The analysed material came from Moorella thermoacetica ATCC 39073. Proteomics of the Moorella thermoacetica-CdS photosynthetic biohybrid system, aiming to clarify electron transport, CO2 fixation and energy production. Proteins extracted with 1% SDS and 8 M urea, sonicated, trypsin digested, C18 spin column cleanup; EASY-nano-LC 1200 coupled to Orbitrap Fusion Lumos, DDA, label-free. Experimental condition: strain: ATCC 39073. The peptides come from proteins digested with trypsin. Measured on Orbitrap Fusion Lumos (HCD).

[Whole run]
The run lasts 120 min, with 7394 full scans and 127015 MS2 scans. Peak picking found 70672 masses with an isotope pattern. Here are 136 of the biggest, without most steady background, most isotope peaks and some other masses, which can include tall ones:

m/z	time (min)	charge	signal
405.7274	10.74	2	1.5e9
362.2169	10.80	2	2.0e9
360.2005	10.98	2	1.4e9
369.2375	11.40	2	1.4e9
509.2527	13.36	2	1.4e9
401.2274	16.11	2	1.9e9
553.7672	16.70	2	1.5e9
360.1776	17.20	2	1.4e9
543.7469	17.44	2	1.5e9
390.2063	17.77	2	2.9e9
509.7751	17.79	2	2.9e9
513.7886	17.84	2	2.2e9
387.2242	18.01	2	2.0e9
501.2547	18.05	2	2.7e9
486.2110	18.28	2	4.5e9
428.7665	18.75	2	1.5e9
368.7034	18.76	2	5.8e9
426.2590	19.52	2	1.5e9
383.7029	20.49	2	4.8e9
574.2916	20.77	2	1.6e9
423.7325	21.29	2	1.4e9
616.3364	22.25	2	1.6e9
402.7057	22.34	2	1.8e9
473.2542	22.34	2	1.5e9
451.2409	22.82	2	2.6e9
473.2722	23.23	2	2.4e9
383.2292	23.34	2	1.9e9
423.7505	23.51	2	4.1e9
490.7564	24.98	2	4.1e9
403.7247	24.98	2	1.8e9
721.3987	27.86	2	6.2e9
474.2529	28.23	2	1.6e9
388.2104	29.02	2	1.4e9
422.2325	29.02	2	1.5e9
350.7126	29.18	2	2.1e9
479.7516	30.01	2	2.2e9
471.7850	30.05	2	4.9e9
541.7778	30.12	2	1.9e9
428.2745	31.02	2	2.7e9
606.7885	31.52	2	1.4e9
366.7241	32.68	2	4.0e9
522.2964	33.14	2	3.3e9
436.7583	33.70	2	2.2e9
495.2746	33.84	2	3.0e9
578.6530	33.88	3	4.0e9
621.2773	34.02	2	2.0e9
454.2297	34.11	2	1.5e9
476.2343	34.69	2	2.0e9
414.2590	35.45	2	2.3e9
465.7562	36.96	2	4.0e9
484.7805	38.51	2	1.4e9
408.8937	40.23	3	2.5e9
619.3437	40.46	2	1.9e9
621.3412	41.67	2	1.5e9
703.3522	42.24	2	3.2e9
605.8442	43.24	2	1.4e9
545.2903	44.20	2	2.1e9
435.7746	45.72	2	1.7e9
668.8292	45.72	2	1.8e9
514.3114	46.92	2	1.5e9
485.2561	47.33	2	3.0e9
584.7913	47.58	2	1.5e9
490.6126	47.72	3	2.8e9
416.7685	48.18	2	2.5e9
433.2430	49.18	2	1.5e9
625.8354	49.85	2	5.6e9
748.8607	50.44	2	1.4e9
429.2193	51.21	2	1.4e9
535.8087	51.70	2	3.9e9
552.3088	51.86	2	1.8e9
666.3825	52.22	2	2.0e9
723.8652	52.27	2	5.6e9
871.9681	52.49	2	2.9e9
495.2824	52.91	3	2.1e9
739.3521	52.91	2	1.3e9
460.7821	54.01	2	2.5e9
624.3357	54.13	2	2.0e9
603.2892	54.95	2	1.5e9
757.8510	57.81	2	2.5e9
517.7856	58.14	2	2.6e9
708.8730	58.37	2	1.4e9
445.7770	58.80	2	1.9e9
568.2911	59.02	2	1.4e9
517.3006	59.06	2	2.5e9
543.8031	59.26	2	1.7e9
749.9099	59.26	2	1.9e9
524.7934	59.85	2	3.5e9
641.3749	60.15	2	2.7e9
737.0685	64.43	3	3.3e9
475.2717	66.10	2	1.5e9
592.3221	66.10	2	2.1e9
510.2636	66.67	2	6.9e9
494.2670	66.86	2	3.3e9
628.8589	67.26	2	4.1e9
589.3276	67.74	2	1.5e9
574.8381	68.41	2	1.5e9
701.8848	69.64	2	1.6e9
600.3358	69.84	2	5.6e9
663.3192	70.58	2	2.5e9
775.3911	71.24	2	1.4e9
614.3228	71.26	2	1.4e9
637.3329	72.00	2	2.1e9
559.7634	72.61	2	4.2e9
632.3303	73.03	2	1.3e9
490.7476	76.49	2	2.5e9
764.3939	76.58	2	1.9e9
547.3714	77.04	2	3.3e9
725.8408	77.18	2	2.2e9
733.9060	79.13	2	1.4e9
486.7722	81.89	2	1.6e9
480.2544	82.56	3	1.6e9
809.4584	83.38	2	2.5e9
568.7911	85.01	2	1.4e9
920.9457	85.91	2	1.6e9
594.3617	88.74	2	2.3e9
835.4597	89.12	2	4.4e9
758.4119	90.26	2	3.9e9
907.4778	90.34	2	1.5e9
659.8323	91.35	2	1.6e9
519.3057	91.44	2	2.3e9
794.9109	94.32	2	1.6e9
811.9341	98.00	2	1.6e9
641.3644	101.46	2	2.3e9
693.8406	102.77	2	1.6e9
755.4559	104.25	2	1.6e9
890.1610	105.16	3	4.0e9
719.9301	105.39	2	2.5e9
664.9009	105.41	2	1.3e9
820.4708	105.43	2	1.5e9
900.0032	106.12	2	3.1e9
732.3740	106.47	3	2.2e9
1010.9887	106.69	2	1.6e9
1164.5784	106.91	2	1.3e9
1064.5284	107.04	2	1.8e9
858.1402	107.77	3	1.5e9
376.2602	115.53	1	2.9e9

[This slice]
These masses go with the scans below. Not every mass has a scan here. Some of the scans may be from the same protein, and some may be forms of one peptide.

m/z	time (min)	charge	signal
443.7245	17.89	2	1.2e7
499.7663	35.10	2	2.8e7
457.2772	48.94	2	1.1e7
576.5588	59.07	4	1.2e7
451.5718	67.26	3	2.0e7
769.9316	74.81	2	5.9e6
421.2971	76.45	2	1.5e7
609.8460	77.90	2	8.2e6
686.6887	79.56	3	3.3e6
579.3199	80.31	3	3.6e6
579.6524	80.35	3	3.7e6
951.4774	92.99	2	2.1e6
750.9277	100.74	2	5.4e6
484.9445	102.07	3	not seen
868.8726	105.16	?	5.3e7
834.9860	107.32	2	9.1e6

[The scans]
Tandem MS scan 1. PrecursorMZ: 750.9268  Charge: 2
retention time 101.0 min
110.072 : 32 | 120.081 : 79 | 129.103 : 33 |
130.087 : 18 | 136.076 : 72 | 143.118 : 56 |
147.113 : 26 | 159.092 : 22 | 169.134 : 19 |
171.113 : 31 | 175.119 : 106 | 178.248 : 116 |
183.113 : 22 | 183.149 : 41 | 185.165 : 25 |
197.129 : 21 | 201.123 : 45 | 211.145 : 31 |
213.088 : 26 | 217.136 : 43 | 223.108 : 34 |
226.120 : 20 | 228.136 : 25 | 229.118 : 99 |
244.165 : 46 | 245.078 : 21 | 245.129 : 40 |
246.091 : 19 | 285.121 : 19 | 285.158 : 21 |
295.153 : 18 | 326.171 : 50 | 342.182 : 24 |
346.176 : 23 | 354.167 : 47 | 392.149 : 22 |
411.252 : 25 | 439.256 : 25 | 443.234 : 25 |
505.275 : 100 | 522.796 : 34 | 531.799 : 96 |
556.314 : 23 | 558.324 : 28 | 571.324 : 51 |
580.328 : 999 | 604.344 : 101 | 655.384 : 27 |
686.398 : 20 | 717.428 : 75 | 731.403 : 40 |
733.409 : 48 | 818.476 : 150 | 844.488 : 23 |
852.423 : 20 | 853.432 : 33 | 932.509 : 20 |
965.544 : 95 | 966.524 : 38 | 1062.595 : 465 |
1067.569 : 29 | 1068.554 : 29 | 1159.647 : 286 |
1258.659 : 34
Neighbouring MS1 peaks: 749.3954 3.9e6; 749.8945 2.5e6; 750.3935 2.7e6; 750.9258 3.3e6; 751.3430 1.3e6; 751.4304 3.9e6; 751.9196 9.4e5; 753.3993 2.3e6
Peaks accounted for: imm. F at 120.081 | y1 at 175.119 | internal-LP-CO at 183.149 | a2 at 201.123 | internal-LP at 211.145 | internal-PF-CO at 217.136 | internal-VGA at 228.136 | b2 at 229.118 | internal-PF at 245.129 | internal-DLP at 326.171 | internal-PPF at 342.182 | internal-PFT at 346.176 | b4 at 439.256 | y5 at 505.275 | y10-H2O^2+ at 522.796 | y10^2+ at 531.799 | internal-PPFTL at 556.314 | y11-H2O^2+ at 571.324 | y11^2+ at 580.328 | y6 at 604.344 | internal-PPFTLV at 655.384 | y7 at 717.428 | y8 at 818.476 | y9 at 965.544 | y10 at 1062.595 | y11 at 1159.647
Putative IDs: {"LDLPPFTLVGATTR": "99%"}
Source protein: Holliday junction branch migration complex subunit RuvB (ruvB, Q2RHT7)

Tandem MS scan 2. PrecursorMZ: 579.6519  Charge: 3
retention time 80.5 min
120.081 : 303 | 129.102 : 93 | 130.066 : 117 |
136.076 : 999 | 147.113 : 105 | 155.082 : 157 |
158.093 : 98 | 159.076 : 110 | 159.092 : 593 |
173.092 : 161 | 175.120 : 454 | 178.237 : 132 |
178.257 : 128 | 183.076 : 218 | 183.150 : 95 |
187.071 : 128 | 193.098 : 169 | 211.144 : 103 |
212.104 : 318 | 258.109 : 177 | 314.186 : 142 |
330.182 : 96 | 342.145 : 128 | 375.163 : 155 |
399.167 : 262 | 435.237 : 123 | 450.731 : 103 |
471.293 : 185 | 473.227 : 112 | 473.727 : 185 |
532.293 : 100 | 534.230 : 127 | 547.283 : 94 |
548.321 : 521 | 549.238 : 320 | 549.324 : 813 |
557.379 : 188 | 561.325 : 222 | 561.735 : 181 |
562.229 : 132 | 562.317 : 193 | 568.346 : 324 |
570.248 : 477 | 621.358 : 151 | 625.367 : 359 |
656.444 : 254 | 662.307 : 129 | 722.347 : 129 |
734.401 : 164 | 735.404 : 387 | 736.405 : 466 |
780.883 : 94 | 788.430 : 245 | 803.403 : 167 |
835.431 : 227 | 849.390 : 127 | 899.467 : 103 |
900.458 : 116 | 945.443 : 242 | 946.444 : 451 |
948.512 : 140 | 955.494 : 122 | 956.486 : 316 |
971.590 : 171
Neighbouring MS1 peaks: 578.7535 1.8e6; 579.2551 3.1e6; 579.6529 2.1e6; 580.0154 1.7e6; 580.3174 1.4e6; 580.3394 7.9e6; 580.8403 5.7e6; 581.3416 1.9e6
Peaks accounted for: y1-H2O at 129.102 | imm. Y at 136.076 | y1 at 147.113 | a2 at 159.076 | b2 at 187.071 | b3 at 258.109 | y5 at 471.293 | b10-H2O^2+ at 547.283 | y6 at 568.346 | y7 at 625.367 | b7 at 722.347 | y8 at 788.430 | b8 at 835.431 | b9 at 948.512
Putative IDs: {"GEALDHVLLYGPPGLGK as its M+1 isotope": "99%"}
Source protein: Holliday junction branch migration complex subunit RuvB (ruvB, Q2RHT7)

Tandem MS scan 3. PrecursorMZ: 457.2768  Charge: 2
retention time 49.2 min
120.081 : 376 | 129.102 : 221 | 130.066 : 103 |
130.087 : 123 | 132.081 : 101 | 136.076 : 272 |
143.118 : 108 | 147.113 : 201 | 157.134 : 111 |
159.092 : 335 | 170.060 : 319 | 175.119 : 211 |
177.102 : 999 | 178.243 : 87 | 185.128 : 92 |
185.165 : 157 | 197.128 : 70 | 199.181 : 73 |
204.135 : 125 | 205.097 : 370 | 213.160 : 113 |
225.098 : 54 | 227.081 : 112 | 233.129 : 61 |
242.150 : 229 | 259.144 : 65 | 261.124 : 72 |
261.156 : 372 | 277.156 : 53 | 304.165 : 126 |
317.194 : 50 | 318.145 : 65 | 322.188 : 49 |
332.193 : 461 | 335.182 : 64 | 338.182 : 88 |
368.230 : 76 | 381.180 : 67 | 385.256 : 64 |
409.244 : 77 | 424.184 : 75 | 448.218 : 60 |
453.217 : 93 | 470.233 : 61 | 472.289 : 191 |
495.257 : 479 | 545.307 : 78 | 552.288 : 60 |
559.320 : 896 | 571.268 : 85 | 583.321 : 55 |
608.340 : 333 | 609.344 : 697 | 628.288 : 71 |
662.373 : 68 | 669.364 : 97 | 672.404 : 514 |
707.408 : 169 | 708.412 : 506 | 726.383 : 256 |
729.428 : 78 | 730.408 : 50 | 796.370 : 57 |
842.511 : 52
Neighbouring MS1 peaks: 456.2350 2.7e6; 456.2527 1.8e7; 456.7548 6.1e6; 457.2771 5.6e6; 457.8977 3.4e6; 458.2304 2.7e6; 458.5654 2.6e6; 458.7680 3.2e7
Peaks accounted for: y1 at 175.119 | b3 at 242.150 | y3-NH3 at 368.230 | y3 at 385.256 | y4 at 472.289 | y5 at 559.320 | b7-H2O at 608.340 | y6 at 672.404 | y8 at 842.511
Putative IDs: {"AGLLSSPLR": "99%"}
Source protein: Holliday junction branch migration complex subunit RuvB (ruvB, Q2RHT7)
Likely co-fragmented peptide: GFVLYAGGK, 2+, precursor 456.25. Ions: y1 at 147.113 | y2 at 204.135 | b2 at 205.097 | y3 at 261.156 | b3 at 304.165 | y4 at 332.193 | y5 at 495.257 | y7 at 707.408

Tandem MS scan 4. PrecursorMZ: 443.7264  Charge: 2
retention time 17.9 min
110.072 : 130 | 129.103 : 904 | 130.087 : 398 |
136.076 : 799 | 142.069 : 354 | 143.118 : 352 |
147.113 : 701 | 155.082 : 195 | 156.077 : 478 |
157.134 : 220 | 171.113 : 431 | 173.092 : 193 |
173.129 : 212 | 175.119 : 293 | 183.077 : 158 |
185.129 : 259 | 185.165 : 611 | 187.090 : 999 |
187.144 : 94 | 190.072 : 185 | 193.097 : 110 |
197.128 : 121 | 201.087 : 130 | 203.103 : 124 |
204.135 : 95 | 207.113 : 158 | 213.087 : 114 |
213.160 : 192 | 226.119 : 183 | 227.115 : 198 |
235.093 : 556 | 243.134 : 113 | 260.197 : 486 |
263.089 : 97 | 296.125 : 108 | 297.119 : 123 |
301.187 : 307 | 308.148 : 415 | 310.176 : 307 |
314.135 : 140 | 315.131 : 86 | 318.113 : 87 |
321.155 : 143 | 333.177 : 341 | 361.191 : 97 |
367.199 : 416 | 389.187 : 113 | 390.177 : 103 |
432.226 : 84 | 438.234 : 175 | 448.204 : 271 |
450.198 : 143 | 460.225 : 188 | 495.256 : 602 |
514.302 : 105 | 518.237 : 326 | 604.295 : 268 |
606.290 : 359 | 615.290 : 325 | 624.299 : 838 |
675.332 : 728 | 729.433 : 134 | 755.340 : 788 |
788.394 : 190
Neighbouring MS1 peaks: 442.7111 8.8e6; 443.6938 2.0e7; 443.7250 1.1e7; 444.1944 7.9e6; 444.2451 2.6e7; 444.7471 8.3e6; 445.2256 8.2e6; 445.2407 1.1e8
Peaks accounted for: imm. H at 110.072 | imm. Y at 136.076 | a2 at 143.118 | y1 at 156.077 | b2 at 171.113 | y2 at 227.115 | y6^2+ at 308.148 | y3 at 390.177 | y5 at 518.237 | y6 at 615.290
Putative IDs: {"VATPGAYAH": "99%"}
Source protein: Holliday junction branch migration complex subunit RuvB (ruvB, Q2RHT7)

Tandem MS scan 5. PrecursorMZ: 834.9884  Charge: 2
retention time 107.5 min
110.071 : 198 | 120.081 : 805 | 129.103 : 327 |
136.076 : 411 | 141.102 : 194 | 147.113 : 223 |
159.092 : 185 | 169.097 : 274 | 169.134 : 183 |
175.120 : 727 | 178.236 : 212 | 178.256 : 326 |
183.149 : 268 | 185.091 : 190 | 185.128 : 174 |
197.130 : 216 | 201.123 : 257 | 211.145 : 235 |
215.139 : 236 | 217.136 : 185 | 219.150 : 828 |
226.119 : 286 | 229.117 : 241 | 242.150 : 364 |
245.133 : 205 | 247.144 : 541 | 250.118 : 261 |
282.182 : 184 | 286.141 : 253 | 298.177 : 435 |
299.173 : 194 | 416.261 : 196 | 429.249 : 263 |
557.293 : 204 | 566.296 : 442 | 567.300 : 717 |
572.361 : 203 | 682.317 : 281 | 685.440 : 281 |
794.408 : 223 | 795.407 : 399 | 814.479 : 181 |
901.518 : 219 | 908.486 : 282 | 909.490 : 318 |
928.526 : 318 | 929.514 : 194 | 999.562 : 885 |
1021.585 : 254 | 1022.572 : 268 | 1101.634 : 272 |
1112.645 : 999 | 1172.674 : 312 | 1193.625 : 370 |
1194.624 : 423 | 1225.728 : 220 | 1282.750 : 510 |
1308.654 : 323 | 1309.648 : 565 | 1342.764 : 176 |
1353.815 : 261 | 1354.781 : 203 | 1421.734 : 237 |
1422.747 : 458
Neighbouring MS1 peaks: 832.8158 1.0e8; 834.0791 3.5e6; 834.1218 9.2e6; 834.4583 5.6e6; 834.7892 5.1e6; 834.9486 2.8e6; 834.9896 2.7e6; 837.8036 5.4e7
Peaks accounted for: y1 at 175.120 | b2-H2O at 185.091 | internal-LAG at 242.150 | b3-H2O at 298.177 | internal-IAN at 299.173 | y3 at 416.261 | y5 at 572.361 | y6 at 685.440 | y7 at 814.479 | y8 at 928.526 | y9 at 999.562 | y10 at 1112.645 | y11 at 1225.728 | y12 at 1282.750
Putative IDs: {"TTLAGIIANELGVQLR": "99%"}
Source protein: Holliday junction branch migration complex subunit RuvB (ruvB, Q2RHT7)

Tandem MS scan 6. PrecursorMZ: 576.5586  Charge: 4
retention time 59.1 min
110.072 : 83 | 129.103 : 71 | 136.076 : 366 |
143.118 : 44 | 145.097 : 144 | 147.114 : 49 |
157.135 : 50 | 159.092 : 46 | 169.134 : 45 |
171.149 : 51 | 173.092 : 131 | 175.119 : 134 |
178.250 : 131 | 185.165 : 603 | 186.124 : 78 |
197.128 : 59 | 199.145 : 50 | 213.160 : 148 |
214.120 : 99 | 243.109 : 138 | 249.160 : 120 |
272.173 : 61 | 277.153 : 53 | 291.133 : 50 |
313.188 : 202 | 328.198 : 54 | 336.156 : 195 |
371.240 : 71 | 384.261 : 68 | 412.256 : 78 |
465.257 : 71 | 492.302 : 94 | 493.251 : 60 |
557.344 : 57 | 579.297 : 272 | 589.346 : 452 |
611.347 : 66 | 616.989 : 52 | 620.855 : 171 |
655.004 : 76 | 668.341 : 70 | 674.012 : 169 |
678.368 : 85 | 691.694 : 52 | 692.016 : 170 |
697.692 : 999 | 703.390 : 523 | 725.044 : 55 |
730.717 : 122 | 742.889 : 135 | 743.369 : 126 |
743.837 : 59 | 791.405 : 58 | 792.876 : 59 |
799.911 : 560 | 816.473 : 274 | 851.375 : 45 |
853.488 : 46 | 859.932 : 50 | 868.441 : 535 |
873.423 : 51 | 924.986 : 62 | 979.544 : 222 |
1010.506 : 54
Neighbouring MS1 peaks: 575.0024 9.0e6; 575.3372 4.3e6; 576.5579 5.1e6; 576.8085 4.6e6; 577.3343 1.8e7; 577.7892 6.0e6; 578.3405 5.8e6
Peaks accounted for: imm. H at 110.072 | y1 at 175.119 | a2 at 185.165 | b2 at 213.160 | internal-AGN at 243.109 | y2 at 272.173 | y6^2+ at 371.240 | y8^2+ at 492.302 | y14^3+ at 579.297 | y15^3+ at 616.989 | y10^2+ at 620.855 | y16^3+ at 655.004 | y17^3+ at 674.012 | y11^2+ at 678.368 | y18^3+ at 697.692 | y19^3+ at 730.717 | y12^2+ at 742.889 | y13-NH3^2+ at 791.405 | y13^2+ at 799.911 | y7-NH3 at 853.488 | y14-NH3^2+ at 859.932 | y14^2+ at 868.441 | b16-NH3^2+ at 873.423 | y15^2+ at 924.986 | y17^2+ at 1010.506
Putative IDs: {"LVAGNLHNEDQELELSLRPR": "99%"}
Source protein: Holliday junction branch migration complex subunit RuvB (ruvB, Q2RHT7)

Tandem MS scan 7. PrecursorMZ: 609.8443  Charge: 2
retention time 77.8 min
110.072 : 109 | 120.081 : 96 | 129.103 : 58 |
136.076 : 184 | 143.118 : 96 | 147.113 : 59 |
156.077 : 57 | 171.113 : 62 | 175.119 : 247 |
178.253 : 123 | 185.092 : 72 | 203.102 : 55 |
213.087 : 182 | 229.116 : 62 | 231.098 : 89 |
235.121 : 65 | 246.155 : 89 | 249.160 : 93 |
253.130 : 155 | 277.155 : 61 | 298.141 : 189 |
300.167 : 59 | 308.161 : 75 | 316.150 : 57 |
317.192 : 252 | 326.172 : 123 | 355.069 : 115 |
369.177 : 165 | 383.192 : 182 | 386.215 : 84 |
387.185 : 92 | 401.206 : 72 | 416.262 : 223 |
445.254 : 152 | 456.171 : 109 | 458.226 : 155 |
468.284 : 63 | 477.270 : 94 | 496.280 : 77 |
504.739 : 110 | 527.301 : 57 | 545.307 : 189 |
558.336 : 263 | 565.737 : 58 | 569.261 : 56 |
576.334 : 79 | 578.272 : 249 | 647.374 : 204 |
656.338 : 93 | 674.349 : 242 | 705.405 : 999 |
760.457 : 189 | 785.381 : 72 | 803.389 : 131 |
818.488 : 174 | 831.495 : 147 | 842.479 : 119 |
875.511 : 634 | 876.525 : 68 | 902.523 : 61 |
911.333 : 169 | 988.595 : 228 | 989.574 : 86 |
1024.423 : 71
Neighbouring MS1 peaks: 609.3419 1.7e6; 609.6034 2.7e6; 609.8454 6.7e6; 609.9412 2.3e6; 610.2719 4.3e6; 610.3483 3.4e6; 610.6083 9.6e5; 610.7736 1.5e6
Peaks accounted for: imm. F at 120.081 | internal-LG-CO at 143.118 | internal-LG at 171.113 | y1 at 175.119 | a2 at 203.102 | b2-H2O at 213.087 | b2 at 231.098 | y2 at 246.155 | y3-NH3 at 300.167 | y3 at 317.192 | b3-H2O at 326.172 | b4-H2O at 383.192 | b4 at 401.206 | y4 at 445.254 | b5-H2O at 496.280 | y5 at 558.336 | y6 at 705.405 | y7 at 818.488 | y8 at 875.511 | y9 at 988.595
Putative IDs: {"ETLGIFIQAAR": "99%"}
Source protein: Holliday junction branch migration complex subunit RuvB (ruvB, Q2RHT7)

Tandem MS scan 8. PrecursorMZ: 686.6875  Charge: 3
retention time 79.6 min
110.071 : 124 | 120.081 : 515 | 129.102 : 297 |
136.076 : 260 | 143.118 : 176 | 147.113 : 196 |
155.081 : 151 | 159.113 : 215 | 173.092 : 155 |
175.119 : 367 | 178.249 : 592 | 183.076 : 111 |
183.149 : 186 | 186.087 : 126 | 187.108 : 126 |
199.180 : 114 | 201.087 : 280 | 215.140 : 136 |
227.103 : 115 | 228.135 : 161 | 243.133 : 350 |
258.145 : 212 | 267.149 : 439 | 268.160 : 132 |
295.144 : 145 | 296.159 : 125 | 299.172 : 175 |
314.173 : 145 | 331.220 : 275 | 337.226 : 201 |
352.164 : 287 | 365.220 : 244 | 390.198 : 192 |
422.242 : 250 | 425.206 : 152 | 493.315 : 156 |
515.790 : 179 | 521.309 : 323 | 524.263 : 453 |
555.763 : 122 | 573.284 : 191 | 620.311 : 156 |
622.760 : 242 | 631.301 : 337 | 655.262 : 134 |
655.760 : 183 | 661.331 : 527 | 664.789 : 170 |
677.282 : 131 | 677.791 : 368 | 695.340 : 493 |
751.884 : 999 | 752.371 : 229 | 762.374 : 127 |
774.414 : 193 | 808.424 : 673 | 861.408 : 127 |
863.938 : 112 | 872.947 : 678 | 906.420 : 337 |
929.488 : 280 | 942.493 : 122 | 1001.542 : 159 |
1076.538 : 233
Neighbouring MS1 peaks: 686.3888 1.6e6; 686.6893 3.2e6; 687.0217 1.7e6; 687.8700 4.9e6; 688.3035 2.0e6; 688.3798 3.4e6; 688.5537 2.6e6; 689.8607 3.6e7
Peaks accounted for: a2 at 173.092 | y1 at 175.119 | b2-H2O at 183.076 | b2 at 201.087 | b3-H2O at 296.159 | b3 at 314.173 | y2 at 331.220 | b4-H2O at 425.206 | y10^2+ at 524.263 | y5 at 620.311 | y13^2+ at 695.340 | y14^2+ at 751.884 | y15^2+ at 808.424 | y16-H2O^2+ at 863.938 | y16^2+ at 872.947 | y17^2+ at 929.488
Putative IDs: {"EALELLQVDAAGLDSSDRR": "99%"}
Source protein: Holliday junction branch migration complex subunit RuvB (ruvB, Q2RHT7)

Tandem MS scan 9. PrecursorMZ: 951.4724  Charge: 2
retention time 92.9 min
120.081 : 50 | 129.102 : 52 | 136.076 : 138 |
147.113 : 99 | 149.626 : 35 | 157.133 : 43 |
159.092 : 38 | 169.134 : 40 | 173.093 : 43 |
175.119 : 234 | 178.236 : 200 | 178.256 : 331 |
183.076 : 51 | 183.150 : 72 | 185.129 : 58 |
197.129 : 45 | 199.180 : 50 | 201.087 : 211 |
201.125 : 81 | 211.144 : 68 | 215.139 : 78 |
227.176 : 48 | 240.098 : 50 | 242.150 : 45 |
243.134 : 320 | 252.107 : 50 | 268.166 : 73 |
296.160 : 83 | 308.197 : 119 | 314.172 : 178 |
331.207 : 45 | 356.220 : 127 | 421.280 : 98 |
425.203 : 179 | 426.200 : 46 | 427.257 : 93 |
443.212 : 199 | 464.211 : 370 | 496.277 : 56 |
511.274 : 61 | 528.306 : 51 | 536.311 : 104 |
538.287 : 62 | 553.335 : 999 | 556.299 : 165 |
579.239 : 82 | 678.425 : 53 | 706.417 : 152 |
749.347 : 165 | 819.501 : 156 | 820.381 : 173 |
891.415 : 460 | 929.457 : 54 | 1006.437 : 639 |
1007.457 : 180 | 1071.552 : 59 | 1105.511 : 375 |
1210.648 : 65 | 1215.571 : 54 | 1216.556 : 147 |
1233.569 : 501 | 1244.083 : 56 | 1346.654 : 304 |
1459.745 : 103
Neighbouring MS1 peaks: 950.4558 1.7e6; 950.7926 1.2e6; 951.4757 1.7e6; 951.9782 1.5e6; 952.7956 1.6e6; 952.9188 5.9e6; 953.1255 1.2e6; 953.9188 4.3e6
Compared with scan 8, the neutral mass is about 156.11 Da lighter. Shared peaks include scan 8's b2, b3 and y1. Shifted by that mass: that scan's y5 to 464.211 (y4 here).
Peaks accounted for: internal-AL-CO at 157.133 | a2 at 173.093 | y1 at 175.119 | b2-H2O at 183.076 | internal-AL at 185.129 | internal-LL-CO at 199.180 | b2 at 201.087 | internal-LE-CO at 215.139 | internal-LL at 227.176 | internal-LQ at 242.150 | internal-LE at 243.134 | b3-H2O at 296.160 | b3 at 314.172 | internal-LEL at 356.220 | b4-H2O at 425.203 | internal-ALEL at 427.257 | b4 at 443.212 | y4 at 464.211 | a5 at 528.306 | b5-H2O at 538.287 | b5 at 556.299 | y5 at 579.239 | y7 at 749.347 | y8 at 820.381 | y9 at 891.415 | y10 at 1006.437 | y11 at 1105.511 | b12 at 1210.648 | y12-H2O at 1215.571 | y12-NH3 at 1216.556 | y12 at 1233.569 | y13 at 1346.654 | y14 at 1459.745
Putative IDs: {"EALELLQVDAAGLDSSDR": "90%"}
Source protein: Holliday junction branch migration complex subunit RuvB (ruvB, Q2RHT7)

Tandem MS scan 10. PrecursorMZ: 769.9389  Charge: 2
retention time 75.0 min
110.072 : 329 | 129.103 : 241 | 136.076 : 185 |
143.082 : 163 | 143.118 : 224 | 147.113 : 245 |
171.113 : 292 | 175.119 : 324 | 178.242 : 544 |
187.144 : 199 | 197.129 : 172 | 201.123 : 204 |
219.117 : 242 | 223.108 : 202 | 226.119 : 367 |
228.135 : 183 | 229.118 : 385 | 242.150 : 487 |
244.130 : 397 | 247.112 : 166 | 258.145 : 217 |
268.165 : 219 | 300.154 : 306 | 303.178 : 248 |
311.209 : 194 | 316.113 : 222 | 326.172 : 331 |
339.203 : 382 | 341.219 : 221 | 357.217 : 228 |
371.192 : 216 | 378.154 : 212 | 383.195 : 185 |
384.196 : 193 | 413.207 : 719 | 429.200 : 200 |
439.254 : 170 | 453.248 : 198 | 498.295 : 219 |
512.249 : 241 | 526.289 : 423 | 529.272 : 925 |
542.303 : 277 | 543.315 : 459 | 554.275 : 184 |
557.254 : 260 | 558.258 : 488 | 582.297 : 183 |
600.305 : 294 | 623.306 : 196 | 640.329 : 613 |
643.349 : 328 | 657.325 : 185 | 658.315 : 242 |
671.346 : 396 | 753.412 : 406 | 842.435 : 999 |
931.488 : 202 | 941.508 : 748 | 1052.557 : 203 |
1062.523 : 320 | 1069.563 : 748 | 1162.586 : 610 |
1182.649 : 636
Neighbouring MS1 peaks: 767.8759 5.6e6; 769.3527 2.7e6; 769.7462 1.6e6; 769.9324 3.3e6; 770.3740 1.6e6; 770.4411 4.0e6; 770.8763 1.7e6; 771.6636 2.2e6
Peaks accounted for: b2 at 143.082 | y1 at 175.119 | b3-H2O at 226.119 | b3 at 244.130 | y3 at 303.178 | b4-H2O at 339.203 | internal-LQV at 341.219 | b4 at 357.217 | y8-NH3^2+ at 413.207 | y5-NH3 at 512.249 | y5 at 529.272 | y6 at 658.315 | y8 at 842.435 | y9 at 941.508 | y10 at 1069.563 | y11 at 1182.649
Putative IDs: {"AATILQVAIEPEGAR": "90%"}
Source protein: Holliday junction branch migration complex subunit RuvB (ruvB, Q2RHT7)

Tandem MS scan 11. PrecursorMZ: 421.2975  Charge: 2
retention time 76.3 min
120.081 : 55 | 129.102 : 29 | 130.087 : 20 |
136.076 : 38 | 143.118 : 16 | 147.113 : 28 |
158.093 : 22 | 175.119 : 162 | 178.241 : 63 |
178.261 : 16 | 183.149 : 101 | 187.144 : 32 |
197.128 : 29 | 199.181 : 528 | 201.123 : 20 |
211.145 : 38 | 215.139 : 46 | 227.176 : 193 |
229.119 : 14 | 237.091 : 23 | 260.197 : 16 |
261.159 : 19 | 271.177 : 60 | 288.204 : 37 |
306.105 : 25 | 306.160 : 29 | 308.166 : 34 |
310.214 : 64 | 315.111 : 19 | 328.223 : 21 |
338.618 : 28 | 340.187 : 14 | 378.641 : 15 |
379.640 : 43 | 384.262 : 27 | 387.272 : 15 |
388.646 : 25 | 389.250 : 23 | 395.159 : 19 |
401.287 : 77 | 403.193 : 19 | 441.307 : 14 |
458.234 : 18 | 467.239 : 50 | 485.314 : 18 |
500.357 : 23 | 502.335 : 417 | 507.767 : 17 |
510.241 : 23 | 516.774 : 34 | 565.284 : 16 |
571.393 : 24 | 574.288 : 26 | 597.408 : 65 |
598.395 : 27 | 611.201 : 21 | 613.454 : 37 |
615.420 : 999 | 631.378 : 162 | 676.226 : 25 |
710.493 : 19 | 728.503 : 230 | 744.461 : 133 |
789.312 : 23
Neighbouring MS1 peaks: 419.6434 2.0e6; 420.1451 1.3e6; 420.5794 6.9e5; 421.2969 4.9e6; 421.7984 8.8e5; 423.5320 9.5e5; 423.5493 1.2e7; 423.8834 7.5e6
Peaks accounted for: y1-NH3 at 158.093 | y1 at 175.119 | internal-LT-CO at 187.144 | internal-LT-H2O at 197.128 | a2 at 199.181 | internal-LT at 215.139 | b2 at 227.176 | y2-NH3 at 271.177 | y2 at 288.204 | internal-LLT-H2O at 310.214 | internal-LLT at 328.223 | y3-NH3 at 384.262 | y3 at 401.287 | b4 at 441.307 | y4-NH3 at 485.314 | y4 at 502.335 | y5-H2O at 597.408 | y5-NH3 at 598.395 | y5 at 615.420 | y6-H2O at 710.493 | y6 at 728.503
Putative IDs: {"LLLTLIR": "99%"}
Source protein: Holliday junction branch migration complex subunit RuvB (ruvB, Q2RHT7)

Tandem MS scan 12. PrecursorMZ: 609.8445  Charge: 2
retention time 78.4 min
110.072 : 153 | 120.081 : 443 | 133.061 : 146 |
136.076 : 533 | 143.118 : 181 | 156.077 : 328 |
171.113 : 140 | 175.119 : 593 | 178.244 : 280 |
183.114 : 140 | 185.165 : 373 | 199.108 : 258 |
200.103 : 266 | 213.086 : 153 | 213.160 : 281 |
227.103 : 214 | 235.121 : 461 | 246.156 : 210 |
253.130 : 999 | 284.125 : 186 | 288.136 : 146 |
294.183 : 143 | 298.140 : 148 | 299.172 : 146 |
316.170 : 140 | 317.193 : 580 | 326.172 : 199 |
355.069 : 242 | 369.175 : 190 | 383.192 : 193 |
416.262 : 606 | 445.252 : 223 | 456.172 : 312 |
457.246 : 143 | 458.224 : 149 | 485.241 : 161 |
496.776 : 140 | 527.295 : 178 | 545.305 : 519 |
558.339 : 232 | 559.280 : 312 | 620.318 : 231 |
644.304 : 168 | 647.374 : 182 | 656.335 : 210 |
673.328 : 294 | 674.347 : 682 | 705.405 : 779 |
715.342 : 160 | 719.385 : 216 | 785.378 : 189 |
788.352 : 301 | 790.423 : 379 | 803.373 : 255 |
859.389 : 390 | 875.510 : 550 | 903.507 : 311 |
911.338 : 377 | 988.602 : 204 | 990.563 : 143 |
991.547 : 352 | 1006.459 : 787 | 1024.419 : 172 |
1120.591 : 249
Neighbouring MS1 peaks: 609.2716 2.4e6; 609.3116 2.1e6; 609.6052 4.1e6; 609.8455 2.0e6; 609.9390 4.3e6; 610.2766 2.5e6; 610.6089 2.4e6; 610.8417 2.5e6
The same precursor as scan 7. Recurring here: that scan's y1, y2, y3, y4, y5, y6, y8 and y9.
Peaks accounted for: imm. F at 120.081 | y1 at 175.119 | b2-H2O at 213.086 | y2 at 246.156 | y3 at 317.193 | b3-H2O at 326.172 | b4-H2O at 383.192 | y4 at 445.252 | y5 at 558.339 | y6 at 705.405 | y8 at 875.510 | y9 at 988.602
Putative IDs: {"ETLGIFIQAAR": "99%"}
Source protein: Holliday junction branch migration complex subunit RuvB (ruvB, Q2RHT7)

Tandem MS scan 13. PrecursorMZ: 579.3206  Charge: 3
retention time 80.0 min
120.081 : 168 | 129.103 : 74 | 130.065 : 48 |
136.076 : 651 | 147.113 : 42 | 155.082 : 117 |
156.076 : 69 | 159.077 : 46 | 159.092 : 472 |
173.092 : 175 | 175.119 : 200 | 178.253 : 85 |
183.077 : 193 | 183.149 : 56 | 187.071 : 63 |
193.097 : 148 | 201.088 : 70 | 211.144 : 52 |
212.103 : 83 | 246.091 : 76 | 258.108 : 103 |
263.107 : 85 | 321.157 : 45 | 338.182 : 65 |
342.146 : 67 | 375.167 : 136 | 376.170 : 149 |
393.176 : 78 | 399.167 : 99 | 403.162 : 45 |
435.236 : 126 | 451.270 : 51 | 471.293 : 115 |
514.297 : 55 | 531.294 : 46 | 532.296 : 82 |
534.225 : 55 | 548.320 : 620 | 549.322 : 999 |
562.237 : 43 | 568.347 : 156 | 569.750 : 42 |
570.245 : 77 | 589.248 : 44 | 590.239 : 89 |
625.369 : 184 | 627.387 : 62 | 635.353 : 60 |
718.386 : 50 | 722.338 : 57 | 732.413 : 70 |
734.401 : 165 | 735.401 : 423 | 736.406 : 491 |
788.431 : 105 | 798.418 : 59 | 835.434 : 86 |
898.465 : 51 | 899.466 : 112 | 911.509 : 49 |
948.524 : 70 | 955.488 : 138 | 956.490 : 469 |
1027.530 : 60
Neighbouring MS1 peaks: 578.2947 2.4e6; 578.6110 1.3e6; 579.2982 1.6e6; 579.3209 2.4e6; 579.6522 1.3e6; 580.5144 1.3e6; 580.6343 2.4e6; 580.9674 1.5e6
Peaks accounted for: y1-H2O at 129.103 | imm. Y at 136.076 | y1 at 147.113 | a2 at 159.077 | b2 at 187.071 | b3 at 258.108 | y5 at 471.293 | y6 at 568.347 | y7 at 625.369 | b7 at 722.338 | y8 at 788.431 | b8 at 835.434 | b9 at 948.524
Putative IDs: {"GEALDHVLLYGPPGLGK": "99%"}
Source protein: Holliday junction branch migration complex subunit RuvB (ruvB, Q2RHT7)

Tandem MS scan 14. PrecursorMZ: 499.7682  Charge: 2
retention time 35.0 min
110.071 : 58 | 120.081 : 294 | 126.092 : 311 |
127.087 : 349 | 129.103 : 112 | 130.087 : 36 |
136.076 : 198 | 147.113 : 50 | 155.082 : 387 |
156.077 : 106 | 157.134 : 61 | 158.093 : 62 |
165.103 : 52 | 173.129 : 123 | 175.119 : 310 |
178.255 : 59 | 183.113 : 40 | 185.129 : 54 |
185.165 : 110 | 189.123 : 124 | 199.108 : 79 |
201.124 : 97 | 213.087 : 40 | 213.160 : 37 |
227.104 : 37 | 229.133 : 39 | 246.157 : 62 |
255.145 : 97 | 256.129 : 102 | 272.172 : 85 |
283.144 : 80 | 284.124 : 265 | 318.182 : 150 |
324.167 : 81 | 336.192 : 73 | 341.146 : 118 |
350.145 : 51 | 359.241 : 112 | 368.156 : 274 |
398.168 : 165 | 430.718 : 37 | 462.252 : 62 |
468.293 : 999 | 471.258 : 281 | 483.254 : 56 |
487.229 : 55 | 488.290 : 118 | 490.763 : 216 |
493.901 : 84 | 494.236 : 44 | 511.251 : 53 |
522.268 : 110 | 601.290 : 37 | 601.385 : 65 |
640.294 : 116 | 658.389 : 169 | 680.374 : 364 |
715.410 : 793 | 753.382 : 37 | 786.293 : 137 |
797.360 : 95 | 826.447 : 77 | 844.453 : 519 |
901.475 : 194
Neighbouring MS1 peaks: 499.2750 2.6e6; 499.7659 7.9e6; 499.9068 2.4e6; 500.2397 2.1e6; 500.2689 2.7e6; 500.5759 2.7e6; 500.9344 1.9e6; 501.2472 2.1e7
Peaks accounted for: y1-NH3 at 158.093 | y1 at 175.119 | a2 at 199.108 | b2 at 227.104 | y2-NH3 at 229.133 | y2 at 246.157 | a3 at 256.129 | b3 at 284.124 | y3 at 359.241 | y4-NH3 at 471.258 | y4 at 488.290 | parent-H2O^2+ at 490.763 | b5-NH3 at 494.236 | b6 at 640.294 | y6 at 715.410 | b7 at 753.382 | y8 at 901.475
Putative IDs: {"PEGAREIAR": "90%"}
Source protein: Holliday junction branch migration complex subunit RuvB (ruvB, Q2RHT7)

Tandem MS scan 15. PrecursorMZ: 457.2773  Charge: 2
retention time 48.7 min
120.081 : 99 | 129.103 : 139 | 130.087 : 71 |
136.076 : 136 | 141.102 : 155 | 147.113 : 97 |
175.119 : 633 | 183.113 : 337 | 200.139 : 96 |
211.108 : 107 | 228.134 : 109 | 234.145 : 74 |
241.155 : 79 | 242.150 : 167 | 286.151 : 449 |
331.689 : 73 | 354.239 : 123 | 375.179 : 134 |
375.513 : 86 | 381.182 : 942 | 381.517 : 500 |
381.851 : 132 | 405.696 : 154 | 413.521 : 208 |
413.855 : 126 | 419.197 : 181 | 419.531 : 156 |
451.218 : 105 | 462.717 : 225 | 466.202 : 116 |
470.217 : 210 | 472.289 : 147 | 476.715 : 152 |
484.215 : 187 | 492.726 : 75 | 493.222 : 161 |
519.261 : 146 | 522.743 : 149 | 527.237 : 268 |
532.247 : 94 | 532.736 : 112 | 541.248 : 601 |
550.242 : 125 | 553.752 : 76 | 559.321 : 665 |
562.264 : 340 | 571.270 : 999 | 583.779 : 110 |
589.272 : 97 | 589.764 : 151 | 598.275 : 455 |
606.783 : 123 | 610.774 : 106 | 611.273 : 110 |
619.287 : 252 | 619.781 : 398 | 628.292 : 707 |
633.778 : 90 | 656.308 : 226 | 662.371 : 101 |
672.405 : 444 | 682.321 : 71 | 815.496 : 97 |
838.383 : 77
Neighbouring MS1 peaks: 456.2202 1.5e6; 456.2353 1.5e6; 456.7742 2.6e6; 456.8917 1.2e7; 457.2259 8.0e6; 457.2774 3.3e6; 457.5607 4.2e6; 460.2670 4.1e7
Same precursor as scan 3 and at about the same time. Shared peaks include that scan's b3, y1, y4, y5 and y6.
Peaks accounted for: y1 at 175.119 | y4-NH3^2+ at 228.134 | b3 at 242.150 | y4 at 472.289 | y5 at 559.321 | y6 at 672.405
Putative IDs: {"AGLLSSPLR": "98%"}
Source protein: Holliday junction branch migration complex subunit RuvB (ruvB, Q2RHT7)

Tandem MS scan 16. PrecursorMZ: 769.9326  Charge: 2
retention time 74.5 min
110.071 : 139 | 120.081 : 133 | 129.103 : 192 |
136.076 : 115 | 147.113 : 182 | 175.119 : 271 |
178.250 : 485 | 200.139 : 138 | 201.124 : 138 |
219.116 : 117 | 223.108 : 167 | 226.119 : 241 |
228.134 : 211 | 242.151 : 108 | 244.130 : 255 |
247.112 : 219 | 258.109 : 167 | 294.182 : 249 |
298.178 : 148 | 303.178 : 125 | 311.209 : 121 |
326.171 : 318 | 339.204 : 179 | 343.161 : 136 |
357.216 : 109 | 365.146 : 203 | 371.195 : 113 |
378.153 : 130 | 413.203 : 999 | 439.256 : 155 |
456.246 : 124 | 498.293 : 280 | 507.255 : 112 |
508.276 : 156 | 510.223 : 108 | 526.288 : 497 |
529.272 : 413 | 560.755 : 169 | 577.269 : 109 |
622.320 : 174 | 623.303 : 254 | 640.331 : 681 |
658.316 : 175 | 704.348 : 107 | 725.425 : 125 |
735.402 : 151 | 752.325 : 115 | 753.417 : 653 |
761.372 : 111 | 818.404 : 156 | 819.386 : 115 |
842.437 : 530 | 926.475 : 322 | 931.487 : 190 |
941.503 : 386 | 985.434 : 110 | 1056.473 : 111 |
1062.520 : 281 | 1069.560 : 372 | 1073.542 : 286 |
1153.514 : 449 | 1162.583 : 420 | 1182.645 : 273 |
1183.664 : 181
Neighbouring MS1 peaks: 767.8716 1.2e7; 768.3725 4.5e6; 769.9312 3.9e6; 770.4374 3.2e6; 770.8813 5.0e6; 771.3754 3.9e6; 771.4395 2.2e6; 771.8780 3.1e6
The same precursor as scan 10. Shared peaks include scan 10's y1, y3, y5, y6, y8, y9, y10 and y11.
Peaks accounted for: y1 at 175.119 | b3-H2O at 226.119 | b3 at 244.130 | internal-EGA at 258.109 | y3 at 303.178 | b4-H2O at 339.204 | b4 at 357.216 | y5 at 529.272 | y6 at 658.316 | y8 at 842.437 | y9 at 941.503 | y10 at 1069.560 | y11 at 1182.645
Putative IDs: {"AATILQVAIEPEGAR": "99%"}
Source protein: Holliday junction branch migration complex subunit RuvB (ruvB, Q2RHT7)

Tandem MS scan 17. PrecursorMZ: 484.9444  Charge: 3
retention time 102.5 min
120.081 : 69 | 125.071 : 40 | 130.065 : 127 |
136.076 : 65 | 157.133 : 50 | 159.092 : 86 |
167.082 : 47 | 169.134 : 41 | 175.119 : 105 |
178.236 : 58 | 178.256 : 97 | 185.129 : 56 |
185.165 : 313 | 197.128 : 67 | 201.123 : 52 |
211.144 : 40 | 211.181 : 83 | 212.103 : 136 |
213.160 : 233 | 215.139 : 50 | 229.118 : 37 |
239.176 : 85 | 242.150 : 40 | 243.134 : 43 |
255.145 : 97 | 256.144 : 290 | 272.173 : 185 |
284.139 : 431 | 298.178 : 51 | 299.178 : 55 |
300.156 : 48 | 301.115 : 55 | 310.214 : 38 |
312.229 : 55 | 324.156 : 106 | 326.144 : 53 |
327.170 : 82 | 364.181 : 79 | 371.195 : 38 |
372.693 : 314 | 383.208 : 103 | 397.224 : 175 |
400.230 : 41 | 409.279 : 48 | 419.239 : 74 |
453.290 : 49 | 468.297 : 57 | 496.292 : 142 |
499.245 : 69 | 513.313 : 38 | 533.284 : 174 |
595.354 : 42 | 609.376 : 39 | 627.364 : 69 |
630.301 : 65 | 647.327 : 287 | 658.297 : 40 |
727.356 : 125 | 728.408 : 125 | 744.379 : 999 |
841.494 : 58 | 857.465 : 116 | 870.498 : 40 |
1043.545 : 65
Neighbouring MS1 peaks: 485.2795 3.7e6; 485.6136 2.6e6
Peaks accounted for: y1 at 175.119 | y2-NH3 at 255.145 | y2 at 272.173 | y3-NH3 at 383.208 | y3 at 400.230 | y4-NH3 at 496.292 | b6 at 499.245 | y4 at 513.313 | y5 at 627.364 | y6 at 728.408 | y7 at 841.494
Putative IDs: {"AGDLAAILTNLQPR": "90%"}
Source protein: Holliday junction branch migration complex subunit RuvB (ruvB, Q2RHT7)
Likely co-fragmented peptide: VIVPWLPNNFPR, 3+, precursor 484.61. Ions: b2 at 213.160 | b3 at 312.229 | b4 at 409.279 | y3 at 419.239 | y4 at 533.284 | y5 at 647.327 | y6 at 744.379 | y7 at 857.465 | y8 at 1043.545

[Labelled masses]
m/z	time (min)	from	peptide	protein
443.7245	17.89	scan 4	VATPGAYAH	ruvB
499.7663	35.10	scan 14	PEGAREIAR	ruvB
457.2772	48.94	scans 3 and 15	AGLLSSPLR	ruvB
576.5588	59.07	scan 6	LVAGNLHNEDQELELSLRPR	ruvB
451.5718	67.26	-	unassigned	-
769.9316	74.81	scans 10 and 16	AATILQVAIEPEGAR	ruvB
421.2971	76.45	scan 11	LLLTLIR	ruvB
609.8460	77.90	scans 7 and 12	ETLGIFIQAAR	ruvB
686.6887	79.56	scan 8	EALELLQVDAAGLDSSDRR	ruvB
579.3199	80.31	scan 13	GEALDHVLLYGPPGLGK	ruvB
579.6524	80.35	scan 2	GEALDHVLLYGPPGLGK as its M+1 isotope	ruvB
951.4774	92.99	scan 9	EALELLQVDAAGLDSSDR	ruvB
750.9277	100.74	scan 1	LDLPPFTLVGATTR	ruvB
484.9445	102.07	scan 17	AGDLAAILTNLQPR	ruvB
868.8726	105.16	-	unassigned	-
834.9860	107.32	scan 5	TTLAGIIANELGVQLR	ruvB

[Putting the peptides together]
- Scans 1, 2, 3, 4, 5, 6, 7, 8, 9, 10, 11, 12, 13, 14, 15, 16 and 17: 13 peptides of Holliday junction branch migration complex subunit RuvB (ruvB, Q2RHT7). These scans cover residues 6-25, 38-48, 51-83, 93-106, 149-171, 195-213, 248-273 and 318-326 of its 336 residues.